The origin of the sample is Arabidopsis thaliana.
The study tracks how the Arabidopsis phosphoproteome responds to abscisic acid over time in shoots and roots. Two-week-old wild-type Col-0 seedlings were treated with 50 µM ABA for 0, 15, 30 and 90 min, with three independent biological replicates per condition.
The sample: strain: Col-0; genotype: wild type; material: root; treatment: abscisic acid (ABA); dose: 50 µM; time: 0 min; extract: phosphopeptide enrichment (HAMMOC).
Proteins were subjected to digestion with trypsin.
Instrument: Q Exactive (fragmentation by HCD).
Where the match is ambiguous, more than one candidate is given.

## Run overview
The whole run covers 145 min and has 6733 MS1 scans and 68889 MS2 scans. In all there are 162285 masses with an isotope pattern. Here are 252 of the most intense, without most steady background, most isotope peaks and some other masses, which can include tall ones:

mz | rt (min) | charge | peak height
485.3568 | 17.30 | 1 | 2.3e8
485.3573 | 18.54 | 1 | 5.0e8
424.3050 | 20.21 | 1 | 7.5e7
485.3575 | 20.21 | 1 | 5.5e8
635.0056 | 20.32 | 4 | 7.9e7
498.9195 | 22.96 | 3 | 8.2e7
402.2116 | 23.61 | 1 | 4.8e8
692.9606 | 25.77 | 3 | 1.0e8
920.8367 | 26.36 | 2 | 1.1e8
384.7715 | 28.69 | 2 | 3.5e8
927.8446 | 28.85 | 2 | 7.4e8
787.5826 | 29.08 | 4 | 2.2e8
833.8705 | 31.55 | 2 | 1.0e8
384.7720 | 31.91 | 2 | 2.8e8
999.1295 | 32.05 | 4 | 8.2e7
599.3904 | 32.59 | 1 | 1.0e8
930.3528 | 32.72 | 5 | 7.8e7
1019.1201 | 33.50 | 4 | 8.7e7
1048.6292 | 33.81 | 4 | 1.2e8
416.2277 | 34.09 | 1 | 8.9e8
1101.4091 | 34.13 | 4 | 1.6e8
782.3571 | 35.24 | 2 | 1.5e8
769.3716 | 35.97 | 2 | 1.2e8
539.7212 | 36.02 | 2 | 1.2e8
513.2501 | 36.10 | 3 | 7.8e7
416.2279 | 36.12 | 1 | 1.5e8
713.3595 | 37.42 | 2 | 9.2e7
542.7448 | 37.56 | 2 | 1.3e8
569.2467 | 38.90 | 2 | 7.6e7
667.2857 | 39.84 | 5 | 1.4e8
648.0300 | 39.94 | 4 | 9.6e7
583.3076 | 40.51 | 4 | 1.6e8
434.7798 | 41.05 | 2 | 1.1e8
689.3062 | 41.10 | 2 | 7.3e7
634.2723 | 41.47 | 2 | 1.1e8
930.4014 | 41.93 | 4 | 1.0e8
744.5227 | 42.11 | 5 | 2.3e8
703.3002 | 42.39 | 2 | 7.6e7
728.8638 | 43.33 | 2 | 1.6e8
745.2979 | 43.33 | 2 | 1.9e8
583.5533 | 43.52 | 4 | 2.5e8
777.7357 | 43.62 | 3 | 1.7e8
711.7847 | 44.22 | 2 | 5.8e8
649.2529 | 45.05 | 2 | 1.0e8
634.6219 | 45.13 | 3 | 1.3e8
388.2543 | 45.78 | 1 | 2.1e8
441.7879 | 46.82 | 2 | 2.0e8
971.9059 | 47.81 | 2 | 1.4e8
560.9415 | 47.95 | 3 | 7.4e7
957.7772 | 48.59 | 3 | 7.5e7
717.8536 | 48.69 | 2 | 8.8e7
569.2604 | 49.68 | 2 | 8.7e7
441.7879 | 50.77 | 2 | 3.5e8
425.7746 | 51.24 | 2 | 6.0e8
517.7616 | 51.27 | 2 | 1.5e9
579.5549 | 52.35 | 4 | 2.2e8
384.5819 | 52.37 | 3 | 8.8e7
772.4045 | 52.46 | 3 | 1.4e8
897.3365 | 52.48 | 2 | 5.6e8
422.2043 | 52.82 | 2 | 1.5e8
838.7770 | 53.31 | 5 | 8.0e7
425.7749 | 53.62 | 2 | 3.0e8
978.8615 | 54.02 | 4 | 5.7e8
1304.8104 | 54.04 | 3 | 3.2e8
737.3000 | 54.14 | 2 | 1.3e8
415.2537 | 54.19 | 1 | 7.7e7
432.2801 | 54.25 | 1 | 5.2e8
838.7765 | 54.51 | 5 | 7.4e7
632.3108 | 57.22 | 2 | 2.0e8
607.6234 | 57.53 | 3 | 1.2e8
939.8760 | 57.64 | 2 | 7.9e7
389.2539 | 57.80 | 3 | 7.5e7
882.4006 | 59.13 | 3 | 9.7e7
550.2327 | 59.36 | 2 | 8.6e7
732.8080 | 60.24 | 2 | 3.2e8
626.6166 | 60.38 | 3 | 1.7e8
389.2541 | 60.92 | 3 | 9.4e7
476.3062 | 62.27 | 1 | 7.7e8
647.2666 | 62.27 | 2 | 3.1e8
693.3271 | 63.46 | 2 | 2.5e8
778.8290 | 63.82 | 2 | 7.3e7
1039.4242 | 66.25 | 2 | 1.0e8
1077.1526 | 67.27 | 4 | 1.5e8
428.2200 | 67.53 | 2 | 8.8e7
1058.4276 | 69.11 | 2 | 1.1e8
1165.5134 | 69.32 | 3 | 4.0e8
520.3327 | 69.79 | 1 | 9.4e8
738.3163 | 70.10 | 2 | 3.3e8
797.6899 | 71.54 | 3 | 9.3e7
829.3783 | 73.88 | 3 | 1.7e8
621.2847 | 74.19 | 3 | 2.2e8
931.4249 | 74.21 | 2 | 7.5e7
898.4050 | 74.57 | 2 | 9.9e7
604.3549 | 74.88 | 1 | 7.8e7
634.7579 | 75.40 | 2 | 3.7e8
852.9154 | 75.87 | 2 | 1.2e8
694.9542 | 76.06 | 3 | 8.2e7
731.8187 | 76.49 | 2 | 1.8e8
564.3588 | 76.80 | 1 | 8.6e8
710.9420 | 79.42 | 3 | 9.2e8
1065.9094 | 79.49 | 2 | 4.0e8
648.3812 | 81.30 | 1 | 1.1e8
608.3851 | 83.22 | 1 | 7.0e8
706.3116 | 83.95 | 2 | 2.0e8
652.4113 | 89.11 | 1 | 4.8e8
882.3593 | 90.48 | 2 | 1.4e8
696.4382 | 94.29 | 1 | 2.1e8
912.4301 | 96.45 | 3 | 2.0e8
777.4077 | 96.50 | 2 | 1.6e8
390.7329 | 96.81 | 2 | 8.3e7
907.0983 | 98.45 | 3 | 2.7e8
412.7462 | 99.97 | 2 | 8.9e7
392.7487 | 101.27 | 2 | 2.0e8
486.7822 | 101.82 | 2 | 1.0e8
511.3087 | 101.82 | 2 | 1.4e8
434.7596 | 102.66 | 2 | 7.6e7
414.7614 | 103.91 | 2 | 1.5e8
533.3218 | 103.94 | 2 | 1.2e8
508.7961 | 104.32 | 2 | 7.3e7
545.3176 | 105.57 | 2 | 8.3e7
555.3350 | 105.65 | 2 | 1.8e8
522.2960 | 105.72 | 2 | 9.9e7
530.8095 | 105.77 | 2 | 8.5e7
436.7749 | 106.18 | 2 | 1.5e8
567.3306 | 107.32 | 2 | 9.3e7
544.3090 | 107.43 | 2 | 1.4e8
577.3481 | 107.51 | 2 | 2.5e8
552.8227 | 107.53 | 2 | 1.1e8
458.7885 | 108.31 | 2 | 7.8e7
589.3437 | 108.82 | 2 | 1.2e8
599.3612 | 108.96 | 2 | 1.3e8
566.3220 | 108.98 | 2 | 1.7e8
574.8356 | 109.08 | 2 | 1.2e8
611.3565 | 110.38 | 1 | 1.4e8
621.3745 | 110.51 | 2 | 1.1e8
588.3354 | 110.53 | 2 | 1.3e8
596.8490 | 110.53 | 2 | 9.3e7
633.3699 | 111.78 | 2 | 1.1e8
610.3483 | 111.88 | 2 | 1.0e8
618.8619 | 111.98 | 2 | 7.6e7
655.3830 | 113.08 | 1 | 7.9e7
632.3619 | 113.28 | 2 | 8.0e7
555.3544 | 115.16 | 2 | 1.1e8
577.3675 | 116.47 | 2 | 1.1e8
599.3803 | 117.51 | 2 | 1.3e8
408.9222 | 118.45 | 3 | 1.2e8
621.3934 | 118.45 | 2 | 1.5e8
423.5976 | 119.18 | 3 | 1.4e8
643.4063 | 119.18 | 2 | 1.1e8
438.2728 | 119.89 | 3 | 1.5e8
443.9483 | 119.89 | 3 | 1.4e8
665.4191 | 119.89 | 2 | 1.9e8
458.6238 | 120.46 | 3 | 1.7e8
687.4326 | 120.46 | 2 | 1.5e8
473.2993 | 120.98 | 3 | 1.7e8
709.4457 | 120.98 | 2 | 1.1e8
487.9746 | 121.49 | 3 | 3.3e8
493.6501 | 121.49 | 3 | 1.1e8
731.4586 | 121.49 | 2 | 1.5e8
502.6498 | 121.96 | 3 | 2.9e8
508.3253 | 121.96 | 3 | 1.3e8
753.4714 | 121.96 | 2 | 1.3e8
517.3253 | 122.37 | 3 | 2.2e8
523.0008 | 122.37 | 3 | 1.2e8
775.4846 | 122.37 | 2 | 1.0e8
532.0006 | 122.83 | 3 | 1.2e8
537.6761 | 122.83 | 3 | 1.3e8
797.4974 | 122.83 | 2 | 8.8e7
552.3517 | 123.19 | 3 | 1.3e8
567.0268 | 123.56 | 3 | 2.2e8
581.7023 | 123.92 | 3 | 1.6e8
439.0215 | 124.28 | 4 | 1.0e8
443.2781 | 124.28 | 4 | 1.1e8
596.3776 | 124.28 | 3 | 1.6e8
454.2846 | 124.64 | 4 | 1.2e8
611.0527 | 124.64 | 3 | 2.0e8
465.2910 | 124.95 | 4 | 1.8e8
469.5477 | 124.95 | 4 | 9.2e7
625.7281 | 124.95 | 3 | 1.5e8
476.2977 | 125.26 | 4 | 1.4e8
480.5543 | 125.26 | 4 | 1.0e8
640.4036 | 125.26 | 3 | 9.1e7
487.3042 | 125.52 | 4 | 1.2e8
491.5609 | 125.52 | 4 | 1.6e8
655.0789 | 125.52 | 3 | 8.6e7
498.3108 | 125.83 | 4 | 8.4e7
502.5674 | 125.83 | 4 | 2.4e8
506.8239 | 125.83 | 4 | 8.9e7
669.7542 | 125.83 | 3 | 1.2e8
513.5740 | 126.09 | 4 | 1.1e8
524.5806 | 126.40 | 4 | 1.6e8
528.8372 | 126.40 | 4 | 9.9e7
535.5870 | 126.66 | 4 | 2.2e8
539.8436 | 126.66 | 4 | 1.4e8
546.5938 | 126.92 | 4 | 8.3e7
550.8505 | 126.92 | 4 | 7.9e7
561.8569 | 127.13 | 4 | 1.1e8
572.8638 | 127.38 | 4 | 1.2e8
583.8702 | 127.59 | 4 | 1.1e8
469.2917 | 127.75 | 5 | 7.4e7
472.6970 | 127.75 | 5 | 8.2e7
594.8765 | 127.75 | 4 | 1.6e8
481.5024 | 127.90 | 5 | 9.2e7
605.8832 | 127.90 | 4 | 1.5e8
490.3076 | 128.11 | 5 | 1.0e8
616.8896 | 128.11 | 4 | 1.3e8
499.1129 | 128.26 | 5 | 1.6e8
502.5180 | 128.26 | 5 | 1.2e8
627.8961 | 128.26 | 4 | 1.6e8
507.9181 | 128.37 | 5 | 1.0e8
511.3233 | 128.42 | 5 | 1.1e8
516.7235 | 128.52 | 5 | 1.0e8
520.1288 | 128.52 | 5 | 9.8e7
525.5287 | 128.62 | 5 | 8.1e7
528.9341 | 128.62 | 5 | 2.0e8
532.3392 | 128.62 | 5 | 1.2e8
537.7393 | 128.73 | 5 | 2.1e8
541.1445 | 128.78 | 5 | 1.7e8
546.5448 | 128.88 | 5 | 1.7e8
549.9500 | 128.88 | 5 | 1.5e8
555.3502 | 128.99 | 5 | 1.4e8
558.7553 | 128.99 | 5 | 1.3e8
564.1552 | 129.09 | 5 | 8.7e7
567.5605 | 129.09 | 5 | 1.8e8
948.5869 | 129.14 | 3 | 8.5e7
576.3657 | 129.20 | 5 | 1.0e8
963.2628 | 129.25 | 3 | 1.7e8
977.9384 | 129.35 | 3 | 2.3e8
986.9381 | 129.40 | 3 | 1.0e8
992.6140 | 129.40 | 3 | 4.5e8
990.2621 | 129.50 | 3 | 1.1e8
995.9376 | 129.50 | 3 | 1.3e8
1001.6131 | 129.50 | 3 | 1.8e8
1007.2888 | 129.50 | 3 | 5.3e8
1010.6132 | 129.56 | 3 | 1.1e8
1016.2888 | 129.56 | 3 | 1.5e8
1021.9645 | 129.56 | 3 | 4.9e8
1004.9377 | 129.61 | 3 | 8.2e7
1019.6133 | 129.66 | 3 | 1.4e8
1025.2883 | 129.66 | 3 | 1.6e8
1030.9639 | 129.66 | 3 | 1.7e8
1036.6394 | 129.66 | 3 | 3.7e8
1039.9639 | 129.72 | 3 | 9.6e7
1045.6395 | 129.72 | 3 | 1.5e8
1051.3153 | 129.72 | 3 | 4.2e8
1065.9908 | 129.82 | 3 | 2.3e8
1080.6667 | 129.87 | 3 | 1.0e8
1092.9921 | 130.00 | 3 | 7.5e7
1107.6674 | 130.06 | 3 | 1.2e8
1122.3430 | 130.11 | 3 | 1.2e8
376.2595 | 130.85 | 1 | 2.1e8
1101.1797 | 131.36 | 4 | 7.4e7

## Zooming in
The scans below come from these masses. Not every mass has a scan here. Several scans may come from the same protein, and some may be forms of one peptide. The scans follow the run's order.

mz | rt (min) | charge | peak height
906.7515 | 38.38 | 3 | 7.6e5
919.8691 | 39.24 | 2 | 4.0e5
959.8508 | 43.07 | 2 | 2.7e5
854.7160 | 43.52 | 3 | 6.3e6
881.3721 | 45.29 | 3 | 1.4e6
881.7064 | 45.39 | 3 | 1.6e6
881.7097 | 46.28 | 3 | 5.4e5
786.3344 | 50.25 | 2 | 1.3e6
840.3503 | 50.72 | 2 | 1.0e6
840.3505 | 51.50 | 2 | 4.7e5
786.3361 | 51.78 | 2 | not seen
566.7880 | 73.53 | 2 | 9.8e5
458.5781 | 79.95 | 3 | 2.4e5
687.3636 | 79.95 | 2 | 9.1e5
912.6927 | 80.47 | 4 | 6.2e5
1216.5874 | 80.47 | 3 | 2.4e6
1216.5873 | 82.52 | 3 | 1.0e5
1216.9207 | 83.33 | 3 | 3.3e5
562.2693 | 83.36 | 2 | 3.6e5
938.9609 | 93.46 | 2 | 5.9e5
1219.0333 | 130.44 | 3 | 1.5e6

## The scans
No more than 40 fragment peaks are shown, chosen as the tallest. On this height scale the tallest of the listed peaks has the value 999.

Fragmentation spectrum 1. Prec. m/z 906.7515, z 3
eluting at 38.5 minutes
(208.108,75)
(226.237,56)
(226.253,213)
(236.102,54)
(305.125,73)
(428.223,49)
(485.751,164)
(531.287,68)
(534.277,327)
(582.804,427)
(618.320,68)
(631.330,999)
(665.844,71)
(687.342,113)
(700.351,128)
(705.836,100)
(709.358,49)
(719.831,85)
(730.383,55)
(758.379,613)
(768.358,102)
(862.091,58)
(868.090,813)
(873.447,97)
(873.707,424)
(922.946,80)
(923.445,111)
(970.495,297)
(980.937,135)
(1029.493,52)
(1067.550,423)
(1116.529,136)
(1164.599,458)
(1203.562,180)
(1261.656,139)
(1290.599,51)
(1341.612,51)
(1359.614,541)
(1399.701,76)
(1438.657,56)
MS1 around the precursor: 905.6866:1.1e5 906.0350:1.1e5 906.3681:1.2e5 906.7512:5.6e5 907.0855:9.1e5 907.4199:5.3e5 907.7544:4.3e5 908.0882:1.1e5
Identified fragments: 531.287 (y5) | 618.320 (y6) | 873.447 (y9) | 970.495 (y10) | 485.751 (y10++) | 1067.550 (y11) | 534.277 (y11++) | 1164.599 (y12) | 582.804 (y12++) | 1261.656 (y13) | 631.330 (y13++) | 980.937 (y20++) | 428.223 (b4) | 687.342 (b7) | 758.379 (b8) | 1029.493 (b11) | 1116.529 (b12) | 1203.562 (b13) | 1290.599 (b14) | 665.844 (y14-H3PO4++) | 709.358 (y15-H3PO4++) | 1359.614 (b15-H3PO4) | 922.946 (b20-H3PO4++) | 730.383 (a8) | 923.445 (b20-H3PO4++ isotope)
Best candidate: RAEATSAAPSSSSSS[+79.9663]PPPPPSASGPTTR (confidence 90%); else RAEATSAAPSSSSS[+79.9663]SPPPPPSASGPTTR (confidence 5%)
Localization is not certain.
Protein: E3 ubiquitin-protein ligase UPL3 (UPL3, Q6WWW4)

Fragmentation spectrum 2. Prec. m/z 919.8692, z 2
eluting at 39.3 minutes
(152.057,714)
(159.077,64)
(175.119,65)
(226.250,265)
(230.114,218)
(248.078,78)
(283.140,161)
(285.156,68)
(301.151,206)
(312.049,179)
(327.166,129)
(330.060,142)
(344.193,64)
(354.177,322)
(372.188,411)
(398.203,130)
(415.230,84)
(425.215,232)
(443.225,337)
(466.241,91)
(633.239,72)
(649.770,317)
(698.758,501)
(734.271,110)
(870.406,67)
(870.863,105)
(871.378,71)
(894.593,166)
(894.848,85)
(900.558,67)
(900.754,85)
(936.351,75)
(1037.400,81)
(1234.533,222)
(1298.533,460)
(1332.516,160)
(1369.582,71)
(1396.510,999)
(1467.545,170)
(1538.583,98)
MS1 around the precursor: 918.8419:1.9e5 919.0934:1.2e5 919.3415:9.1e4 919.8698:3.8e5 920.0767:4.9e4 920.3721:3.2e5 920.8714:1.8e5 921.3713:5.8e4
Identified fragments: 175.119 (y1) | 466.241 (y4) | 633.239 (y5) | 936.351 (y8) | 1037.400 (y9) | 1396.510 (y12) | 698.758 (y12++) | 1467.545 (y13) | 734.271 (y13++) | 1538.583 (y14) | 159.077 (b2) | 230.114 (b3) | 301.151 (b4) | 372.188 (b5) | 443.225 (b6) | 1298.533 (y12-H3PO4) | 1332.516 (y12-CH4SO) | 649.770 (y12-H3PO4++) | 1369.582 (y13-H3PO4) | 283.140 (b4-H2O) | 354.177 (b5-H2O) | 425.215 (b6-H2O) | 344.193 (a5) | 415.230 (a6) | 285.156 (internal-AAAA)
Best candidate: SAAAAAPM[+15.9949]DTSTDS[+79.9663]SGFR (confidence 90%)
Protein: E3 ubiquitin-protein ligase UPL3 (UPL3, Q6WWW4)

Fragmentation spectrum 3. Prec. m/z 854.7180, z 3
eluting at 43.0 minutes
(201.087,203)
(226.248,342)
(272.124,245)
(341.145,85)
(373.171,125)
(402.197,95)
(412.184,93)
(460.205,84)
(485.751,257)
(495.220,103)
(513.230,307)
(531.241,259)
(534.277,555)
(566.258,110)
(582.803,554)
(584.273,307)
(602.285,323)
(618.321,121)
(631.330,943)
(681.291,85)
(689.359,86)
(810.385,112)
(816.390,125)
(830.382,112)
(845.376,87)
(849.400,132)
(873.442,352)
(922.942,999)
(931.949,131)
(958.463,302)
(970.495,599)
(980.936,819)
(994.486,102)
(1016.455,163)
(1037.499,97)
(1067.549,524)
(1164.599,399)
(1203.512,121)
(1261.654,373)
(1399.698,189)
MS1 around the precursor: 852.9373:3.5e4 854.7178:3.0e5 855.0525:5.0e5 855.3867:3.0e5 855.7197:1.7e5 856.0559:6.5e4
Identified fragments: 618.321 (y6) | 689.359 (y7) | 873.442 (y9) | 970.495 (y10) | 485.751 (y10++) | 1067.549 (y11) | 534.277 (y11++) | 1164.599 (y12) | 582.803 (y12++) | 1261.654 (y13) | 631.330 (y13++) | 845.376 (y17++) | 980.936 (y20++) | 1016.455 (y21++) | 201.087 (b2) | 272.124 (b3) | 373.171 (b4) | 460.205 (b5) | 531.241 (b6) | 931.949 (y20-H3PO4++) | 513.230 (b6-H2O) | 584.273 (b7-H2O) | 1203.512 (b14-H3PO4)
Best candidate: AEATSAAPSSSS[+79.9663]SSPPPPPSASGPTTR (confidence 40%); else AEATSAAPSSS[+79.9663]SSSPPPPPSASGPTTR (confidence 25%); else AEATSAAPSSSSSS[+79.9663]PPPPPSASGPTTR (confidence 15%); else AEATSAAPSS[+79.9663]SSSSPPPPPSASGPTTR (confidence 10%)
Localization is not certain.
Protein: E3 ubiquitin-protein ligase UPL3 (UPL3, Q6WWW4)

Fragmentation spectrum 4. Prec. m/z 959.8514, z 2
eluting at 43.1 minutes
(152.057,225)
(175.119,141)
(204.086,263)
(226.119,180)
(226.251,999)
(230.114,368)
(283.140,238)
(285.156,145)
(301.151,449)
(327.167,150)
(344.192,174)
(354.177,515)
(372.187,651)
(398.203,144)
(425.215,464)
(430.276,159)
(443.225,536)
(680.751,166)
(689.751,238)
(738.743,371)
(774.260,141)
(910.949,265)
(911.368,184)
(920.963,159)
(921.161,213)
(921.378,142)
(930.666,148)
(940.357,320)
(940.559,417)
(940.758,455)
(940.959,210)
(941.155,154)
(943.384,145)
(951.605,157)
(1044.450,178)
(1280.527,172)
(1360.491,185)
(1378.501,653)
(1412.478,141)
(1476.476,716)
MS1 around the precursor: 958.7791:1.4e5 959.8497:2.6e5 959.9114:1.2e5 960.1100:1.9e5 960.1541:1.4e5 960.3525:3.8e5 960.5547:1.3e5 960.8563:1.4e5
Identified fragments: 175.119 (y1) | 1476.476 (y12) | 738.743 (y12++) | 774.260 (y13++) | 230.114 (b3) | 301.151 (b4) | 372.187 (b5) | 443.225 (b6) | 1378.501 (y12-H3PO4) | 1412.478 (y12-CH4SO) | 689.751 (y12-H3PO4++) | 283.140 (b4-H2O) | 354.177 (b5-H2O) | 425.215 (b6-H2O) | 344.192 (a5) | 285.156 (internal-AAAA)
Best candidate: SAAAAAPM[+15.9949]DT[+79.9663]STDS[+79.9663]SGFR (confidence 15%); else SAAAAAPM[+15.9949]DT[+79.9663]STDSS[+79.9663]GFR (confidence 15%); else SAAAAAPM[+15.9949]DTS[+79.9663]TDS[+79.9663]SGFR (confidence 15%); else SAAAAAPM[+15.9949]DTS[+79.9663]TDSS[+79.9663]GFR (confidence 15%)
Localization is not certain.
Protein: E3 ubiquitin-protein ligase UPL3 (UPL3, Q6WWW4), if the peptide is right

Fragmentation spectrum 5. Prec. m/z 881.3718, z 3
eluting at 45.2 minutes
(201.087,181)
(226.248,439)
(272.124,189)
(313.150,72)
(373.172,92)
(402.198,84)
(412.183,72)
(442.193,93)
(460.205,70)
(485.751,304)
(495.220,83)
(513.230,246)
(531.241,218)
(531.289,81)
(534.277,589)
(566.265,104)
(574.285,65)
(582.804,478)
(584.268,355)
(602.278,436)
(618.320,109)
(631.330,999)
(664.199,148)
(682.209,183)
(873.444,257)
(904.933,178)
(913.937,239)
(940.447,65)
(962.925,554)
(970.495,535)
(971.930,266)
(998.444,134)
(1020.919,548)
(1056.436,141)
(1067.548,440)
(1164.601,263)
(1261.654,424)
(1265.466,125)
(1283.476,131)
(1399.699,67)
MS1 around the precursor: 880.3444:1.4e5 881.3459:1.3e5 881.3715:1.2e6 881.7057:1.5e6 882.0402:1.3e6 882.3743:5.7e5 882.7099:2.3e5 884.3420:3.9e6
Identified fragments: 531.289 (y5) | 618.320 (y6) | 873.444 (y9) | 970.495 (y10) | 485.751 (y10++) | 1067.548 (y11) | 534.277 (y11++) | 1164.601 (y12) | 582.804 (y12++) | 1261.654 (y13) | 631.330 (y13++) | 1020.919 (y20++) | 1056.436 (y21++) | 201.087 (b2) | 272.124 (b3) | 373.172 (b4) | 460.205 (b5) | 531.241 (b6) | 602.278 (b7) | 574.285 (y12-NH3++) | 971.930 (y20-H3PO4++) | 442.193 (b5-H2O) | 513.230 (b6-H2O) | 584.268 (b7-H2O) | 1283.476 (b14-H3PO4) | 313.150 (internal-ASGP)
Best candidate: AEATSAAPSS[+79.9663]S[+79.9663]SSSPPPPPSASGPTTR (confidence 10%); else AEATSAAPSS[+79.9663]SS[+79.9663]SSPPPPPSASGPTTR (confidence 10%); else AEATSAAPSSS[+79.9663]S[+79.9663]SSPPPPPSASGPTTR (confidence 10%); else AEATSAAPSS[+79.9663]SSSS[+79.9663]PPPPPSASGPTTR (confidence 10%)
Localization is not certain.
Protein: E3 ubiquitin-protein ligase UPL3 (UPL3, Q6WWW4), if the peptide is right

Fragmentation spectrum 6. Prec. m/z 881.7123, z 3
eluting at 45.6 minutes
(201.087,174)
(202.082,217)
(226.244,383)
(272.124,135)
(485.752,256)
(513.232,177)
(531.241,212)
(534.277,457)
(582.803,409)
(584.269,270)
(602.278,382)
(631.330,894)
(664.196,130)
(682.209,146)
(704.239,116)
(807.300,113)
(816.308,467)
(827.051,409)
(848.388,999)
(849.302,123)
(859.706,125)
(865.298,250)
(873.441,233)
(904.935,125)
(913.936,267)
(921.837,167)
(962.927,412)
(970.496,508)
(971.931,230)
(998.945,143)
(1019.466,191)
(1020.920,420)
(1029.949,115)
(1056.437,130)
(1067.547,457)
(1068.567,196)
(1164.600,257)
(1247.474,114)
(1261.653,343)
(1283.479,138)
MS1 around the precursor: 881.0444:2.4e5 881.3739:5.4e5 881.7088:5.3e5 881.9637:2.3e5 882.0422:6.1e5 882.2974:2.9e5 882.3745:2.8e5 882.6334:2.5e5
Identified fragments: 873.441 (y9) | 970.496 (y10) | 485.752 (y10++) | 1067.547 (y11) | 534.277 (y11++) | 1164.600 (y12) | 582.803 (y12++) | 1261.653 (y13) | 631.330 (y13++) | 1020.920 (y20++) | 1056.437 (y21++) | 201.087 (b2) | 272.124 (b3) | 531.241 (b6) | 602.278 (b7) | 971.931 (y20-H3PO4++) | 513.232 (b6-H2O) | 584.269 (b7-H2O) | 1283.479 (b14-H3PO4)
Best candidate: AEATSAAPSS[+79.9663]SSSS[+79.9663]PPPPPSASGPTTR at M+1 (confidence 10%); else AEATSAAPSSS[+79.9663]SSS[+79.9663]PPPPPSASGPTTR at M+1 (confidence 10%); else AEATSAAPSSSS[+79.9663]SS[+79.9663]PPPPPSASGPTTR at M+1 (confidence 10%); else AEATSAAPSS[+79.9663]S[+79.9663]SSSPPPPPSASGPTTR at M+1 (confidence 10%)
Localization is not certain.
Protein: E3 ubiquitin-protein ligase UPL3 (UPL3, Q6WWW4), if the peptide is right

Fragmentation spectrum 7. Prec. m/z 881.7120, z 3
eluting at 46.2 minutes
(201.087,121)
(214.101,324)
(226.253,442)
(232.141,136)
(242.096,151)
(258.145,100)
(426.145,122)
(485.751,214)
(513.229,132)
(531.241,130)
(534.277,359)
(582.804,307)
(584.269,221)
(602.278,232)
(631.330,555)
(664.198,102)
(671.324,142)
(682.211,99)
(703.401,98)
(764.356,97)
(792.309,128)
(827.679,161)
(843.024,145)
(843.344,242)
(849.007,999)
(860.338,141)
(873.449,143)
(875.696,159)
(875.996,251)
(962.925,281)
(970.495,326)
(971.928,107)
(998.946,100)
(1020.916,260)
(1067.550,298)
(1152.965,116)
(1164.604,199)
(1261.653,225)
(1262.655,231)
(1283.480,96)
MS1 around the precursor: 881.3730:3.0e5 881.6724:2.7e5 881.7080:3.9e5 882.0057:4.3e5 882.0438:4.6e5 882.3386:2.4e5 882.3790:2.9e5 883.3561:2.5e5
Identified fragments: 873.449 (y9) | 970.495 (y10) | 485.751 (y10++) | 1067.550 (y11) | 534.277 (y11++) | 1164.604 (y12) | 582.804 (y12++) | 1261.653 (y13) | 631.330 (y13++) | 1020.916 (y20++) | 201.087 (b2) | 531.241 (b6) | 602.278 (b7) | 971.928 (y20-H3PO4++) | 513.229 (b6-H2O) | 584.269 (b7-H2O) | 1283.480 (b14-H3PO4) | 875.696 (prec-NH3+++) | 1262.655 (y13 isotope)
Best candidate: AEATSAAPSS[+79.9663]SS[+79.9663]SSPPPPPSASGPTTR at M+1 (confidence 10%); else AEATSAAPSS[+79.9663]SSSS[+79.9663]PPPPPSASGPTTR at M+1 (confidence 10%); else AEATSAAPSSS[+79.9663]S[+79.9663]SSPPPPPSASGPTTR at M+1 (confidence 10%); else AEATSAAPSSS[+79.9663]SSS[+79.9663]PPPPPSASGPTTR at M+1 (confidence 10%)
Localization is not certain.
Protein: E3 ubiquitin-protein ligase UPL3 (UPL3, Q6WWW4), if the peptide is right

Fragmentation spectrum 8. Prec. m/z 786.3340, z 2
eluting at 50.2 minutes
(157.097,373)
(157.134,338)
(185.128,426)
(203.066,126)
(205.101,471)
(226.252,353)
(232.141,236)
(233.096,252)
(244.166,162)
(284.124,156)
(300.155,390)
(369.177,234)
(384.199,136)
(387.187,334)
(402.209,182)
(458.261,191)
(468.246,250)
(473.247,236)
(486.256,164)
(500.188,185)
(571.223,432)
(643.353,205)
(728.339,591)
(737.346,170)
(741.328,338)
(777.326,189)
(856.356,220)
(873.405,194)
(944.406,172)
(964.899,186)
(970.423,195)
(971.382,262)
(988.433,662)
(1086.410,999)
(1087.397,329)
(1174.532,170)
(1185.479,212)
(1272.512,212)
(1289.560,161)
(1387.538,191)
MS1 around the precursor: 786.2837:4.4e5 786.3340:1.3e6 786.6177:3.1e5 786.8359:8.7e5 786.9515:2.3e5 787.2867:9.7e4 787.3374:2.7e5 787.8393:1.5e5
Identified fragments: 232.141 (y2) | 500.188 (y4) | 571.223 (y5) | 741.328 (y7) | 856.356 (y8) | 971.382 (y9) | 1086.410 (y10) | 1185.479 (y11) | 1272.512 (y12) | 1387.538 (y13) | 185.128 (b2) | 300.155 (b3) | 387.187 (b4) | 486.256 (b5) | 402.209 (y4-H3PO4) | 473.247 (y5-H3PO4) | 643.353 (y7-H3PO4) | 873.405 (y9-H3PO4) | 988.433 (y10-H3PO4) | 1174.532 (y12-H3PO4) | 1289.560 (y13-H3PO4) | 369.177 (b4-H2O) | 468.246 (b5-H2O) | 157.134 (a2) | 458.261 (a5) | 737.346 (prec-H3PO4++) | 777.326 (prec-H2O++) | 203.066 (internal-DS)
Best candidate: LADSVDDDGLATS[+79.9663]GR (confidence 95%); else LADSVDDDGLAT[+79.9663]SGR (confidence 5%)
Localization is not certain.
Protein: E3 ubiquitin-protein ligase UPL3 (UPL3, Q6WWW4)

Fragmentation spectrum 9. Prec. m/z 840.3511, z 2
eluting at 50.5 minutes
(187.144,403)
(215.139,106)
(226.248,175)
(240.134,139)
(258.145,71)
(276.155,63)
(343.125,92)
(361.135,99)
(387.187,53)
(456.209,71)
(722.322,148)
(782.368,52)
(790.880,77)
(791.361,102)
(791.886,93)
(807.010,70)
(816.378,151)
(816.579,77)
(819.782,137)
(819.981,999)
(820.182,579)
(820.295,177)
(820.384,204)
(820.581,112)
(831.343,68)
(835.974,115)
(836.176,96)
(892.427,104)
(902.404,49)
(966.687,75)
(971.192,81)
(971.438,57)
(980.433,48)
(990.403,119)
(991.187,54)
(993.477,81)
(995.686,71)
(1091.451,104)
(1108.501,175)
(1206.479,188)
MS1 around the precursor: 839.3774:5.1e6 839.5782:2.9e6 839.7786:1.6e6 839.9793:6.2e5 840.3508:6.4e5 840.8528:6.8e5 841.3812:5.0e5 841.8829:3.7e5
Identified fragments: 820.295 (y7) | 990.403 (y9) | 1091.451 (y10) | 1206.479 (y11) | 361.135 (b4) | 722.322 (y7-H3PO4) | 892.427 (y9-H3PO4) | 993.477 (y10-H3PO4) | 1108.501 (y11-H3PO4) | 343.125 (b4-H2O) | 456.209 (b5-H2O) | 791.361 (prec-H3PO4++) | 831.343 (prec-H2O++) | 387.187 (internal-IDTG)
Best candidate: ASDSIDTGIGNSYGS[+79.9663]R (confidence 55%); else ASDSIDTGIGNS[+79.9663]YGSR (confidence 35%)
Localization is not certain.
Protein: E3 ubiquitin-protein ligase UPL3 (UPL3, Q6WWW4)

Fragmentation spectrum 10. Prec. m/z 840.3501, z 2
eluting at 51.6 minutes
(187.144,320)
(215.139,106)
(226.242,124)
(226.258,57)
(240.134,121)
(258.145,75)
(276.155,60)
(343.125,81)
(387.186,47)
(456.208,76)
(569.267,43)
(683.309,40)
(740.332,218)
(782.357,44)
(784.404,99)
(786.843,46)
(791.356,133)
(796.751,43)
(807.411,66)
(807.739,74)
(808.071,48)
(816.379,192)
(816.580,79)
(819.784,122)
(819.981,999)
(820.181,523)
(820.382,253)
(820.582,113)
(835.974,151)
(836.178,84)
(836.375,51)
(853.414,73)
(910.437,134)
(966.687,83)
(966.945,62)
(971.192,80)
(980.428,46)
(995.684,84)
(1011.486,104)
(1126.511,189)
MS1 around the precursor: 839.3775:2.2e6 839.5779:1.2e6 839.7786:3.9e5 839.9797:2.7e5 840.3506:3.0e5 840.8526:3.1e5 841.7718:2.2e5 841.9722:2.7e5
Identified fragments: 569.267 (y5) | 683.309 (y6) | 740.332 (y7) | 853.414 (y8) | 910.437 (y9) | 1011.486 (y10) | 1126.511 (y11) | 343.125 (b4-H3PO4) | 456.208 (b5-H3PO4) | 791.356 (prec-H3PO4++) | 387.186 (internal-IDTG)
Best candidate: ASDS[+79.9663]IDTGIGNSYGSR (confidence 75%); else AS[+79.9663]DSIDTGIGNSYGSR (confidence 25%)
Localization is not certain.
Protein: E3 ubiquitin-protein ligase UPL3 (UPL3, Q6WWW4)

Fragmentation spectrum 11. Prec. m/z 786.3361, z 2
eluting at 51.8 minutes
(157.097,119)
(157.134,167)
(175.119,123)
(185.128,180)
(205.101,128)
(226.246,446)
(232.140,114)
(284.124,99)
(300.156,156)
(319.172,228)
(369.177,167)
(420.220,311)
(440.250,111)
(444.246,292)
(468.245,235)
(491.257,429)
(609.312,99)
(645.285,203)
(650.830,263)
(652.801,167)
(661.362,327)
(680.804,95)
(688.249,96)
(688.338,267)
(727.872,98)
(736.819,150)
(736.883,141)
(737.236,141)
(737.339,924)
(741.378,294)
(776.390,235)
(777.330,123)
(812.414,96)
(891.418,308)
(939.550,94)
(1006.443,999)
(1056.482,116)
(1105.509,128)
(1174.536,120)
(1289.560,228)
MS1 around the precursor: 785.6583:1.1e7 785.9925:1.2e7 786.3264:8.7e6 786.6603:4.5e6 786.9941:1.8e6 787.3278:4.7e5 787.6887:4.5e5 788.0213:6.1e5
The same precursor as scan 8, but 2 min later. A modification may sit on another residue here, which would move the fragments between the two sites. Recurring here: scan 8's b2, b3 and y2.
Identified fragments: 175.119 (y1) | 232.140 (y2) | 319.172 (y3) | 420.220 (y4) | 491.257 (y5) | 661.362 (y7) | 776.390 (y8) | 891.418 (y9) | 1006.443 (y10) | 1105.509 (y11) | 185.128 (b2) | 300.156 (b3) | 1174.536 (y12-H3PO4) | 1289.560 (y13-H3PO4) | 645.285 (y13-H3PO4++) | 680.804 (y14-H3PO4++) | 369.177 (b4-H3PO4) | 468.245 (b5-H3PO4) | 157.134 (a2) | 737.339 (prec-H3PO4++) | 777.330 (prec-H2O++)
Best candidate: LADS[+79.9663]VDDDGLATSGR (confidence 99%)
Protein: E3 ubiquitin-protein ligase UPL3 (UPL3, Q6WWW4)

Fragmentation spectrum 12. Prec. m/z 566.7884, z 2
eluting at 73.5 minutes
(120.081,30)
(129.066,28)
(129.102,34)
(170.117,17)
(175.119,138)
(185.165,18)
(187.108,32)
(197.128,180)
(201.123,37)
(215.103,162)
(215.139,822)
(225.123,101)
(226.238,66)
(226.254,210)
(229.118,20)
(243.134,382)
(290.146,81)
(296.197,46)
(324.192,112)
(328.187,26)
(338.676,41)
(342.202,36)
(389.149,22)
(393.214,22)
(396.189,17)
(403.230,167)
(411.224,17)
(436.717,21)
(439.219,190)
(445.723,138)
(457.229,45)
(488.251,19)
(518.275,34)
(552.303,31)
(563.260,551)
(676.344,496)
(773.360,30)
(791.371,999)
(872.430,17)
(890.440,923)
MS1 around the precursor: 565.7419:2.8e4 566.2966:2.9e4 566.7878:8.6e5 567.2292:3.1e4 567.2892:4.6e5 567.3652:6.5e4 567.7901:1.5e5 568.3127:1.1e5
Identified fragments: 175.119 (y1) | 290.146 (y2) | 403.230 (y3) | 563.260 (y4) | 676.344 (y5) | 338.676 (y5++) | 791.371 (y6) | 396.189 (y6++) | 890.440 (y7) | 445.723 (y7++) | 243.134 (b2) | 342.202 (b3) | 457.229 (b4) | 773.360 (y6-H2O) | 872.430 (y7-H2O) | 436.717 (y7-H2O++) | 225.123 (b2-H2O) | 324.192 (b3-H2O) | 439.219 (b4-H2O) | 552.303 (b5-H2O) | 215.139 (a2) | 187.108 (internal-VD-CO) | 201.123 (internal-DL-CO) | 215.103 (internal-VD) | 229.118 (internal-DL) | 328.187 (internal-IVD) | 389.149 (internal-DLC[+57.0215])
Best candidate: EIVDLC[+57.0215]LDR (confidence 99%)
Protein: Tubulin alpha-2 chain (TUBA2, B9DGT7) (or a close relative)

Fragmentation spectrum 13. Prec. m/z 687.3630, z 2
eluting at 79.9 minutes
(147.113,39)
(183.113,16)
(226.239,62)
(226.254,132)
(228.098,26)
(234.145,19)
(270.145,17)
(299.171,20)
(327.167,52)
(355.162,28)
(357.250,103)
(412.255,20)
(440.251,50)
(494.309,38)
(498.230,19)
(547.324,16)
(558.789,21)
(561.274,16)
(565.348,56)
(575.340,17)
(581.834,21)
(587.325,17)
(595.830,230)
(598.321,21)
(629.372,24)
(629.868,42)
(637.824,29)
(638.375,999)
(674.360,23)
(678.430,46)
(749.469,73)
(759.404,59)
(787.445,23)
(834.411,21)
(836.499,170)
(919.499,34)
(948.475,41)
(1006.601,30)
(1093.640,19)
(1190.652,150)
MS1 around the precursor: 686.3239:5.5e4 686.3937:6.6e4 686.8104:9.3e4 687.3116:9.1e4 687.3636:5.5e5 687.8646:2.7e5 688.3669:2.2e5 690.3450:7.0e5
Identified fragments: 147.113 (y1) | 357.250 (y3) | 494.309 (y4) | 565.348 (y5) | 678.430 (y6) | 749.469 (y7) | 836.499 (y8) | 1006.601 (y10) | 1093.640 (y11) | 547.324 (y11++) | 581.834 (y12-H3PO4++) | 183.113 (b2-H3PO4) | 270.145 (b3-H3PO4) | 327.167 (b4-H3PO4) | 440.251 (b5-H3PO4) | 598.321 (b7-H3PO4) | 919.499 (b10-H3PO4) | 638.375 (prec-H3PO4++)
Best candidate: LS[+79.9663]SGLSALAHPLK (confidence 99%)
Protein: E3 ubiquitin-protein ligase UPL3 (UPL3, Q6WWW4)

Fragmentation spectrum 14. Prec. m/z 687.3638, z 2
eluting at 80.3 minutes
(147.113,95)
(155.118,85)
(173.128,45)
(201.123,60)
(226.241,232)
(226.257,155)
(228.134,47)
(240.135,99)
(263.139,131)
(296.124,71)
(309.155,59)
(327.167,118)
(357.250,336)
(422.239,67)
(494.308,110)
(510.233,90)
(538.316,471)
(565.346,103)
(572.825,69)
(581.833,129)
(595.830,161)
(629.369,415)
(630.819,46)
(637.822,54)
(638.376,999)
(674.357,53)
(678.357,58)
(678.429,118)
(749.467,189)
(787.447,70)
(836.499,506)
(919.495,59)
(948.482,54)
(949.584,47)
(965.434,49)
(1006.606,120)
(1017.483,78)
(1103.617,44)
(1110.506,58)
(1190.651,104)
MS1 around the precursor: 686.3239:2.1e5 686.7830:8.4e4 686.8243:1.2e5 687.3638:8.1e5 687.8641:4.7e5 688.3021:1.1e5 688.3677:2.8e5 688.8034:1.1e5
Same precursor as scan 13 and at about the same time. A modification may sit on another residue here, which would move the fragments between the two sites. The peaks in common include scan 13's y1, y3, y4, y5, y6, y7, y8 and y10.
Identified fragments: 147.113 (y1) | 357.250 (y3) | 494.308 (y4) | 565.346 (y5) | 678.429 (y6) | 749.467 (y7) | 836.499 (y8) | 949.584 (y9) | 1006.606 (y10) | 630.819 (y12++) | 201.123 (b2) | 1017.483 (b10) | 538.316 (y11-H3PO4++) | 581.833 (y12-H3PO4++) | 327.167 (b4-H3PO4) | 919.495 (b10-H3PO4) | 173.128 (a2) | 638.376 (prec-H3PO4++) | 678.357 (prec-H2O++)
Best candidate: LSS[+79.9663]GLSALAHPLK (confidence 99%)
Protein: E3 ubiquitin-protein ligase UPL3 (UPL3, Q6WWW4)

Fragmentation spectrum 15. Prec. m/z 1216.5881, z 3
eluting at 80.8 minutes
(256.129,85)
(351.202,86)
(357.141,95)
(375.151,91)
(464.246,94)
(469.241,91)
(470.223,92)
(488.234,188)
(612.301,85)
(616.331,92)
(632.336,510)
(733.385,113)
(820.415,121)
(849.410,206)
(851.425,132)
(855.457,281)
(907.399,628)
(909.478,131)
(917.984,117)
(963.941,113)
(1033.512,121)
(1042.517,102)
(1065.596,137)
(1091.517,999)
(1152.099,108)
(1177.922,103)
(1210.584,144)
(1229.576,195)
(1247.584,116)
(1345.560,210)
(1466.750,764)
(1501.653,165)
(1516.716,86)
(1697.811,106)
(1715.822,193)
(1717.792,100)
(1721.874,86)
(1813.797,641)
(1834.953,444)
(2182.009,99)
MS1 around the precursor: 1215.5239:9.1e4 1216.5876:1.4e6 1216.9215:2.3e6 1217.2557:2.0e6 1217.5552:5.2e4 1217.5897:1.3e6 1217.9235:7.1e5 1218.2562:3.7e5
Identified fragments: 464.246 (y4) | 632.336 (y6) | 733.385 (y7) | 820.415 (y8) | 1345.560 (y13) | 1501.653 (y15) | 1813.797 (y19) | 907.399 (y19++) | 963.941 (y20++) | 2182.009 (y23) | 1516.716 (y32++) | 375.151 (b4) | 488.234 (b5) | 616.331 (b6) | 855.457 (b9) | 1065.596 (b11) | 1466.750 (b15) | 1721.874 (b18) | 1834.953 (b19) | 917.984 (b19++) | 1152.099 (b25++) | 1247.584 (y13-H3PO4) | 1715.822 (y19-H3PO4) | 1042.517 (y23-H3PO4++) | 357.141 (b4-H2O) | 470.223 (b5-H2O) | 1210.584 (prec-H2O+++) | 256.129 (internal-PGT) | 469.241 (internal-PSGAGV) | 612.301 (internal-PIGNTE)
Best candidate: SESALKPAAPIGNTEPGTLPSGAGVSS[+79.9663]PSSSTPASTTR (confidence 65%); else SESALKPAAPIGNTEPGTLPSGAGVS[+79.9663]SPSSSTPASTTR (confidence 15%)
Localization is not certain.
Protein: E3 ubiquitin-protein ligase UPL3 (UPL3, Q6WWW4)

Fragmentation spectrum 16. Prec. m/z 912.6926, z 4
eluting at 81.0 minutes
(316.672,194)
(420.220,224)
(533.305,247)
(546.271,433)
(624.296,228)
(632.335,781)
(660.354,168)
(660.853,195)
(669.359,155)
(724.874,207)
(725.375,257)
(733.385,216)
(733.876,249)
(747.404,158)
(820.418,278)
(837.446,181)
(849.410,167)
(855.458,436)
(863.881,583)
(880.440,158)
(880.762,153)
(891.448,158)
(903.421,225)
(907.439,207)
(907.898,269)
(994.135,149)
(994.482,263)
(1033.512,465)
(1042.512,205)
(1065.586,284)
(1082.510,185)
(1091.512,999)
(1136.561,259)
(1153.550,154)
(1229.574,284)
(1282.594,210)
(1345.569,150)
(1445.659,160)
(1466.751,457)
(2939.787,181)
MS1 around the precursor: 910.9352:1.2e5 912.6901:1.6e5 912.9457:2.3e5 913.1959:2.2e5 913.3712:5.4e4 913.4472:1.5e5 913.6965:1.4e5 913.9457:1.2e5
Identified fragments: 632.335 (y6) | 316.672 (y6++) | 733.385 (y7) | 820.418 (y8) | 994.482 (y10) | 546.271 (y11++) | 1345.569 (y13) | 855.458 (b9) | 1065.586 (b11) | 533.305 (b11++) | 669.359 (b14++) | 1466.751 (b15) | 733.876 (b15++) | 624.296 (y13-H3PO4++) | 1042.512 (y23-H3PO4++) | 1082.510 (y23-H2O++) | 837.446 (b9-H2O) | 660.354 (b14-H2O++) | 724.874 (b15-H2O++) | 660.853 (b14-H2O++ isotope) | 725.375 (b15-H2O++ isotope)
Best candidate: SESALKPAAPIGNTEPGTLPSGAGVSS[+79.9663]PSSSTPASTTR (confidence 65%); else SESALKPAAPIGNTEPGTLPSGAGVS[+79.9663]SPSSSTPASTTR (confidence 25%)
Localization is not certain.
Protein: E3 ubiquitin-protein ligase UPL3 (UPL3, Q6WWW4)

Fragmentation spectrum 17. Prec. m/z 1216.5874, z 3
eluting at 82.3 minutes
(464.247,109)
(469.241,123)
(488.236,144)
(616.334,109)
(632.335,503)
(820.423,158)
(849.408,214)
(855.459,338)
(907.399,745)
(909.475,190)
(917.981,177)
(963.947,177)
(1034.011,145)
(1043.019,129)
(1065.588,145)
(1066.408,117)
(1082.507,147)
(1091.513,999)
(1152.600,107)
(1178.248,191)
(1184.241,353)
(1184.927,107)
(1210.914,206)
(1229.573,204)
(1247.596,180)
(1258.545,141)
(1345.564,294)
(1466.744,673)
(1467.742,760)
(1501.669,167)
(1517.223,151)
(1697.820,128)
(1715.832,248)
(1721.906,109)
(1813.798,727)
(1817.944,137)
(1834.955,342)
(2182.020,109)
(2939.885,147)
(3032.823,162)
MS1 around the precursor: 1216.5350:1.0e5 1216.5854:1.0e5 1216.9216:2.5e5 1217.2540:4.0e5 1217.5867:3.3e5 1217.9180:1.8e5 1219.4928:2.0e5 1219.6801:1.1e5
Identified fragments: 464.247 (y4) | 632.335 (y6) | 820.423 (y8) | 1091.513 (y11) | 1258.545 (y12) | 1345.564 (y13) | 1501.669 (y15) | 1813.798 (y19) | 907.399 (y19++) | 963.947 (y20++) | 2182.020 (y23) | 488.236 (b5) | 616.334 (b6) | 855.459 (b9) | 1065.588 (b11) | 1466.744 (b15) | 1834.955 (b19) | 917.981 (b19++) | 1247.596 (y13-H3PO4) | 1715.832 (y19-H3PO4) | 1082.507 (y23-H2O++) | 1467.742 (y32-H3PO4++) | 1817.944 (b19-NH3) | 909.475 (b19-NH3++) | 1210.914 (prec-NH3+++) | 469.241 (internal-PSGAGV)
Best candidate: SESALKPAAPIGNTEPGTLPSGAGVSS[+79.9663]PSSSTPASTTR (confidence 65%); else SESALKPAAPIGNTEPGTLPSGAGVSSPSS[+79.9663]STPASTTR (confidence 15%); else SESALKPAAPIGNTEPGTLPSGAGVSSPS[+79.9663]SSTPASTTR (confidence 5%)
Localization is not certain.
Protein: E3 ubiquitin-protein ligase UPL3 (UPL3, Q6WWW4)

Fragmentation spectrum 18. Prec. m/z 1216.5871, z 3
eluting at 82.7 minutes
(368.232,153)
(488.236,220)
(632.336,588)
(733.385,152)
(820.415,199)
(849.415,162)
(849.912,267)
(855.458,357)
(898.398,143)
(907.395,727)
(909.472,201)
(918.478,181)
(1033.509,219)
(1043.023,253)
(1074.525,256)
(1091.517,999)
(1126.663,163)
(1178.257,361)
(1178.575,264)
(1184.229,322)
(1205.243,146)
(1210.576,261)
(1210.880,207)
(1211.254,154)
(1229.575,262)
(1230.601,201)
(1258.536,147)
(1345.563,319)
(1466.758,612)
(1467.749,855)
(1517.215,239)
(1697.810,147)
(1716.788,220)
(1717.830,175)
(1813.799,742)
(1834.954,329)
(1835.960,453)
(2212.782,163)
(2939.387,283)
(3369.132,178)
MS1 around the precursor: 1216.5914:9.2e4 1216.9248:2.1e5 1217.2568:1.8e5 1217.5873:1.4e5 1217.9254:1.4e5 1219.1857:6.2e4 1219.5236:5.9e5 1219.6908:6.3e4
Identified fragments: 632.336 (y6) | 733.385 (y7) | 820.415 (y8) | 1258.536 (y12) | 1345.563 (y13) | 1813.799 (y19) | 907.395 (y19++) | 488.236 (b5) | 855.458 (b9) | 1466.758 (b15) | 1834.954 (b19) | 898.398 (y19-H2O++) | 909.472 (b19-NH3++) | 1210.576 (prec-H2O+++) | 368.232 (internal-KPAA) | 1467.749 (b15 isotope) | 1835.960 (b19 isotope)
Best candidate: SESALKPAAPIGNTEPGTLPSGAGVSS[+79.9663]PSSSTPASTTR (confidence 60%); else SESALKPAAPIGNTEPGTLPSGAGVS[+79.9663]SPSSSTPASTTR (confidence 25%)
Localization is not certain.
Protein: E3 ubiquitin-protein ligase UPL3 (UPL3, Q6WWW4)

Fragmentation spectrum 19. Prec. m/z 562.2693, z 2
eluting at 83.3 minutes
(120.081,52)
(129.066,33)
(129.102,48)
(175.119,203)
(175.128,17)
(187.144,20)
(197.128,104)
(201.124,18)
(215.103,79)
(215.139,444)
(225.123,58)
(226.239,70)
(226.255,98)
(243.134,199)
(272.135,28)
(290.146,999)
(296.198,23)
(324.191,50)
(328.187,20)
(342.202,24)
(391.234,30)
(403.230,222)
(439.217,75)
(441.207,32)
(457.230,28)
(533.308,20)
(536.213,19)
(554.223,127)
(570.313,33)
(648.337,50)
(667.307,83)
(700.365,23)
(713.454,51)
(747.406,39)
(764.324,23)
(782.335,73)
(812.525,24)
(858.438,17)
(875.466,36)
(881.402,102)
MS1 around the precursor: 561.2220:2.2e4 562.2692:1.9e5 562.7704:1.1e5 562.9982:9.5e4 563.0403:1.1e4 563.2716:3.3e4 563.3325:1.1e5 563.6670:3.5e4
Against scan 12, the neutral mass is about 9.04 Da lighter. Recurring here: that scan's b2, b3, b4, y1, y2 and y3. Moved by the same mass, divided by the ion's charge: that scan's y4 to 554.223, y5 to 667.307, y6 to 782.335, y7 to 881.402, y7++ to 441.207.
Identified fragments: 175.119 (y1) | 290.146 (y2) | 403.230 (y3) | 554.223 (y4) | 667.307 (y5) | 782.335 (y6) | 881.402 (y7) | 441.207 (y7++) | 243.134 (b2) | 342.202 (b3) | 457.230 (b4) | 570.313 (b5) | 272.135 (y2-H2O) | 536.213 (y4-H2O) | 764.324 (y6-H2O) | 225.123 (b2-H2O) | 324.191 (b3-H2O) | 439.217 (b4-H2O) | 215.139 (a2) | 215.103 (internal-VD) | 328.187 (internal-IVD)
Best candidate: EIVDLC[+47.9847]LDR (confidence 90%)
Protein: Tubulin alpha-2 chain (TUBA2, B9DGT7) (or a close relative)

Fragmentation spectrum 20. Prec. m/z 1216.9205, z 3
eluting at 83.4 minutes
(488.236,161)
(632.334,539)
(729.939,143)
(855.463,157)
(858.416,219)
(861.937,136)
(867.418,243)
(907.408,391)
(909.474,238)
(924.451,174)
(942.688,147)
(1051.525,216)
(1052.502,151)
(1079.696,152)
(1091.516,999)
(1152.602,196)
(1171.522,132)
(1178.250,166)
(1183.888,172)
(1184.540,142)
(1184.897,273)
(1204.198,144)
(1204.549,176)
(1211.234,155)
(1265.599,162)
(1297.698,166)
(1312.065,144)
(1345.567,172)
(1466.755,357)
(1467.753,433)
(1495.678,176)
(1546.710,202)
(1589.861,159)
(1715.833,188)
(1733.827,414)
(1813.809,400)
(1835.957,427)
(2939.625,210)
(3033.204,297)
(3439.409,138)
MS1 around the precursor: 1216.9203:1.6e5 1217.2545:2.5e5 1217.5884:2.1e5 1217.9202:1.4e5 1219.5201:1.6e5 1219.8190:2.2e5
Identified fragments: 632.334 (y6) | 1171.522 (y11) | 1345.567 (y13) | 1813.809 (y19) | 907.408 (y19++) | 1091.516 (y23++) | 488.236 (b5) | 855.463 (b9) | 1466.755 (b15) | 1715.833 (y19-H3PO4) | 858.416 (y19-H3PO4++) | 1467.753 (y32-H3PO4++) | 909.474 (b19-NH3++)
Best candidate: SESALKPAAPIGNTEPGTLPSGAGVSSPSSST[+79.9663]PASTTR at M+1 (confidence 15%); else SESALKPAAPIGN[+0.9840]TEPGTLPSGAGVS[+79.9663]SPSSSTPASTTR (confidence 10%); else SESALKPAAPIGNTEPGTLPSGAGVSSPSSS[+79.9663]TPASTTR at M+1 (confidence 10%); else SESALKPAAPIGNTEPGTLPSGAGVSSPSS[+79.9663]STPASTTR at M+1 (confidence 10%)
Protein: E3 ubiquitin-protein ligase UPL3 (UPL3, Q6WWW4), if the peptide is right

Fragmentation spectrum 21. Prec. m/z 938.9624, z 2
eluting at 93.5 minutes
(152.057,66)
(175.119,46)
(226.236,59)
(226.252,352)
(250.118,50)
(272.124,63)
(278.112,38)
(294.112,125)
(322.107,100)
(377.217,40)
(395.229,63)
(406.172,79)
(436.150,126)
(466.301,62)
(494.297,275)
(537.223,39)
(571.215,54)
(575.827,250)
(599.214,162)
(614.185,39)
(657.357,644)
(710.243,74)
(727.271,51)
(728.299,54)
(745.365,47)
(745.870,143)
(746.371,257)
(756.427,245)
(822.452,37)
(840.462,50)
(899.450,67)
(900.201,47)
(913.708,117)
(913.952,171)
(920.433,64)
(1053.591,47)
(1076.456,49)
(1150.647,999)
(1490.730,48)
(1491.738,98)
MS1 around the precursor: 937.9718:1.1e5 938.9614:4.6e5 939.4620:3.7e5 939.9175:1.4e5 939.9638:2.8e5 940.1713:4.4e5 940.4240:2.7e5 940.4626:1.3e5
Identified fragments: 657.357 (y7) | 756.427 (y8) | 1053.591 (y11) | 1150.647 (y12) | 575.827 (y12++) | 322.107 (b3) | 436.150 (b4) | 599.214 (b5) | 727.271 (b6) | 710.243 (b6-NH3) | 294.112 (a3) | 571.215 (a5) | 250.118 (internal-NY-CO) | 278.112 (internal-NY) | 395.229 (internal-PPTV) | 406.172 (internal-NYQ) | 494.297 (internal-PPTVV)
Best candidate: C[+47.9847]GINYQPPTVVPGGDLAK (confidence 40%)
Protein: Tubulin alpha-2 chain (TUBA2, B9DGT7) (or a close relative), if the peptide is right

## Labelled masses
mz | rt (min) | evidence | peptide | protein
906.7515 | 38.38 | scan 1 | RAEATSAAPSSSSSS[+79.9663]PPPPPSASGPTTR (site uncertain) | UPL3
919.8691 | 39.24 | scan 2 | SAAAAAPM[+15.9949]DTSTDS[+79.9663]SGFR | UPL3
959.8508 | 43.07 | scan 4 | SAAAAAPM[+15.9949]DT[+79.9663]STDS[+79.9663]SGFR (only a guess) | UPL3, if the peptide is right
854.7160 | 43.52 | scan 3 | AEATSAAPSSSS[+79.9663]SSPPPPPSASGPTTR (site uncertain) | UPL3
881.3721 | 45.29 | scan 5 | AEATSAAPSS[+79.9663]S[+79.9663]SSSPPPPPSASGPTTR (only a guess) | UPL3, if the peptide is right
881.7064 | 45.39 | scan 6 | AEATSAAPSS[+79.9663]SSSS[+79.9663]PPPPPSASGPTTR at M+1 (only a guess) | UPL3, if the peptide is right
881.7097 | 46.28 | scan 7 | AEATSAAPSS[+79.9663]SS[+79.9663]SSPPPPPSASGPTTR at M+1 (only a guess) | UPL3, if the peptide is right
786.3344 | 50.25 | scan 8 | LADSVDDDGLATS[+79.9663]GR (site uncertain) | UPL3
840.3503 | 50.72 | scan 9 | ASDSIDTGIGNSYGS[+79.9663]R (site uncertain) | UPL3
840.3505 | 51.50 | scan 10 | ASDS[+79.9663]IDTGIGNSYGSR (site uncertain) | UPL3
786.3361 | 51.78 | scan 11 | LADS[+79.9663]VDDDGLATSGR | UPL3
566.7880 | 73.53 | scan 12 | EIVDLC[+57.0215]LDR | TUBA2 (or a close relative)
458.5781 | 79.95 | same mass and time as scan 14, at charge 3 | LSS[+79.9663]GLSALAHPLK | UPL3
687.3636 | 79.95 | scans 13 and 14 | LS[+79.9663]SGLSALAHPLK | UPL3
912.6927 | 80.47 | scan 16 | SESALKPAAPIGNTEPGTLPSGAGVSS[+79.9663]PSSSTPASTTR (site uncertain) | UPL3
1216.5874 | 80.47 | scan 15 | SESALKPAAPIGNTEPGTLPSGAGVSS[+79.9663]PSSSTPASTTR (site uncertain) | UPL3
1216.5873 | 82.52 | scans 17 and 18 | SESALKPAAPIGNTEPGTLPSGAGVSS[+79.9663]PSSSTPASTTR (site uncertain) | UPL3
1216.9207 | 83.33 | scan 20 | SESALKPAAPIGNTEPGTLPSGAGVSSPSSST[+79.9663]PASTTR at M+1 (only a guess) | UPL3, if the peptide is right
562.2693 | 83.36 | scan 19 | EIVDLC[+47.9847]LDR | TUBA2 (or a close relative)
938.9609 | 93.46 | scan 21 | C[+47.9847]GINYQPPTVVPGGDLAK (only a guess) | TUBA2 (or a close relative), if the peptide is right
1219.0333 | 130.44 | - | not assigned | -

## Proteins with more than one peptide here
- Scans 1, 2, 3, 8, 9, 10, 11, 13, 14, 15, 16, 17 and 18: 7 peptides of E3 ubiquitin-protein ligase UPL3 (UPL3, Q6WWW4). These scans cover residues 8-35, 67-84, 913-925, 967-1004, 1129-1143 and 1160-1175 of its 1888 residues. Scans 4, 5, 6, 7 and 20 may belong here too.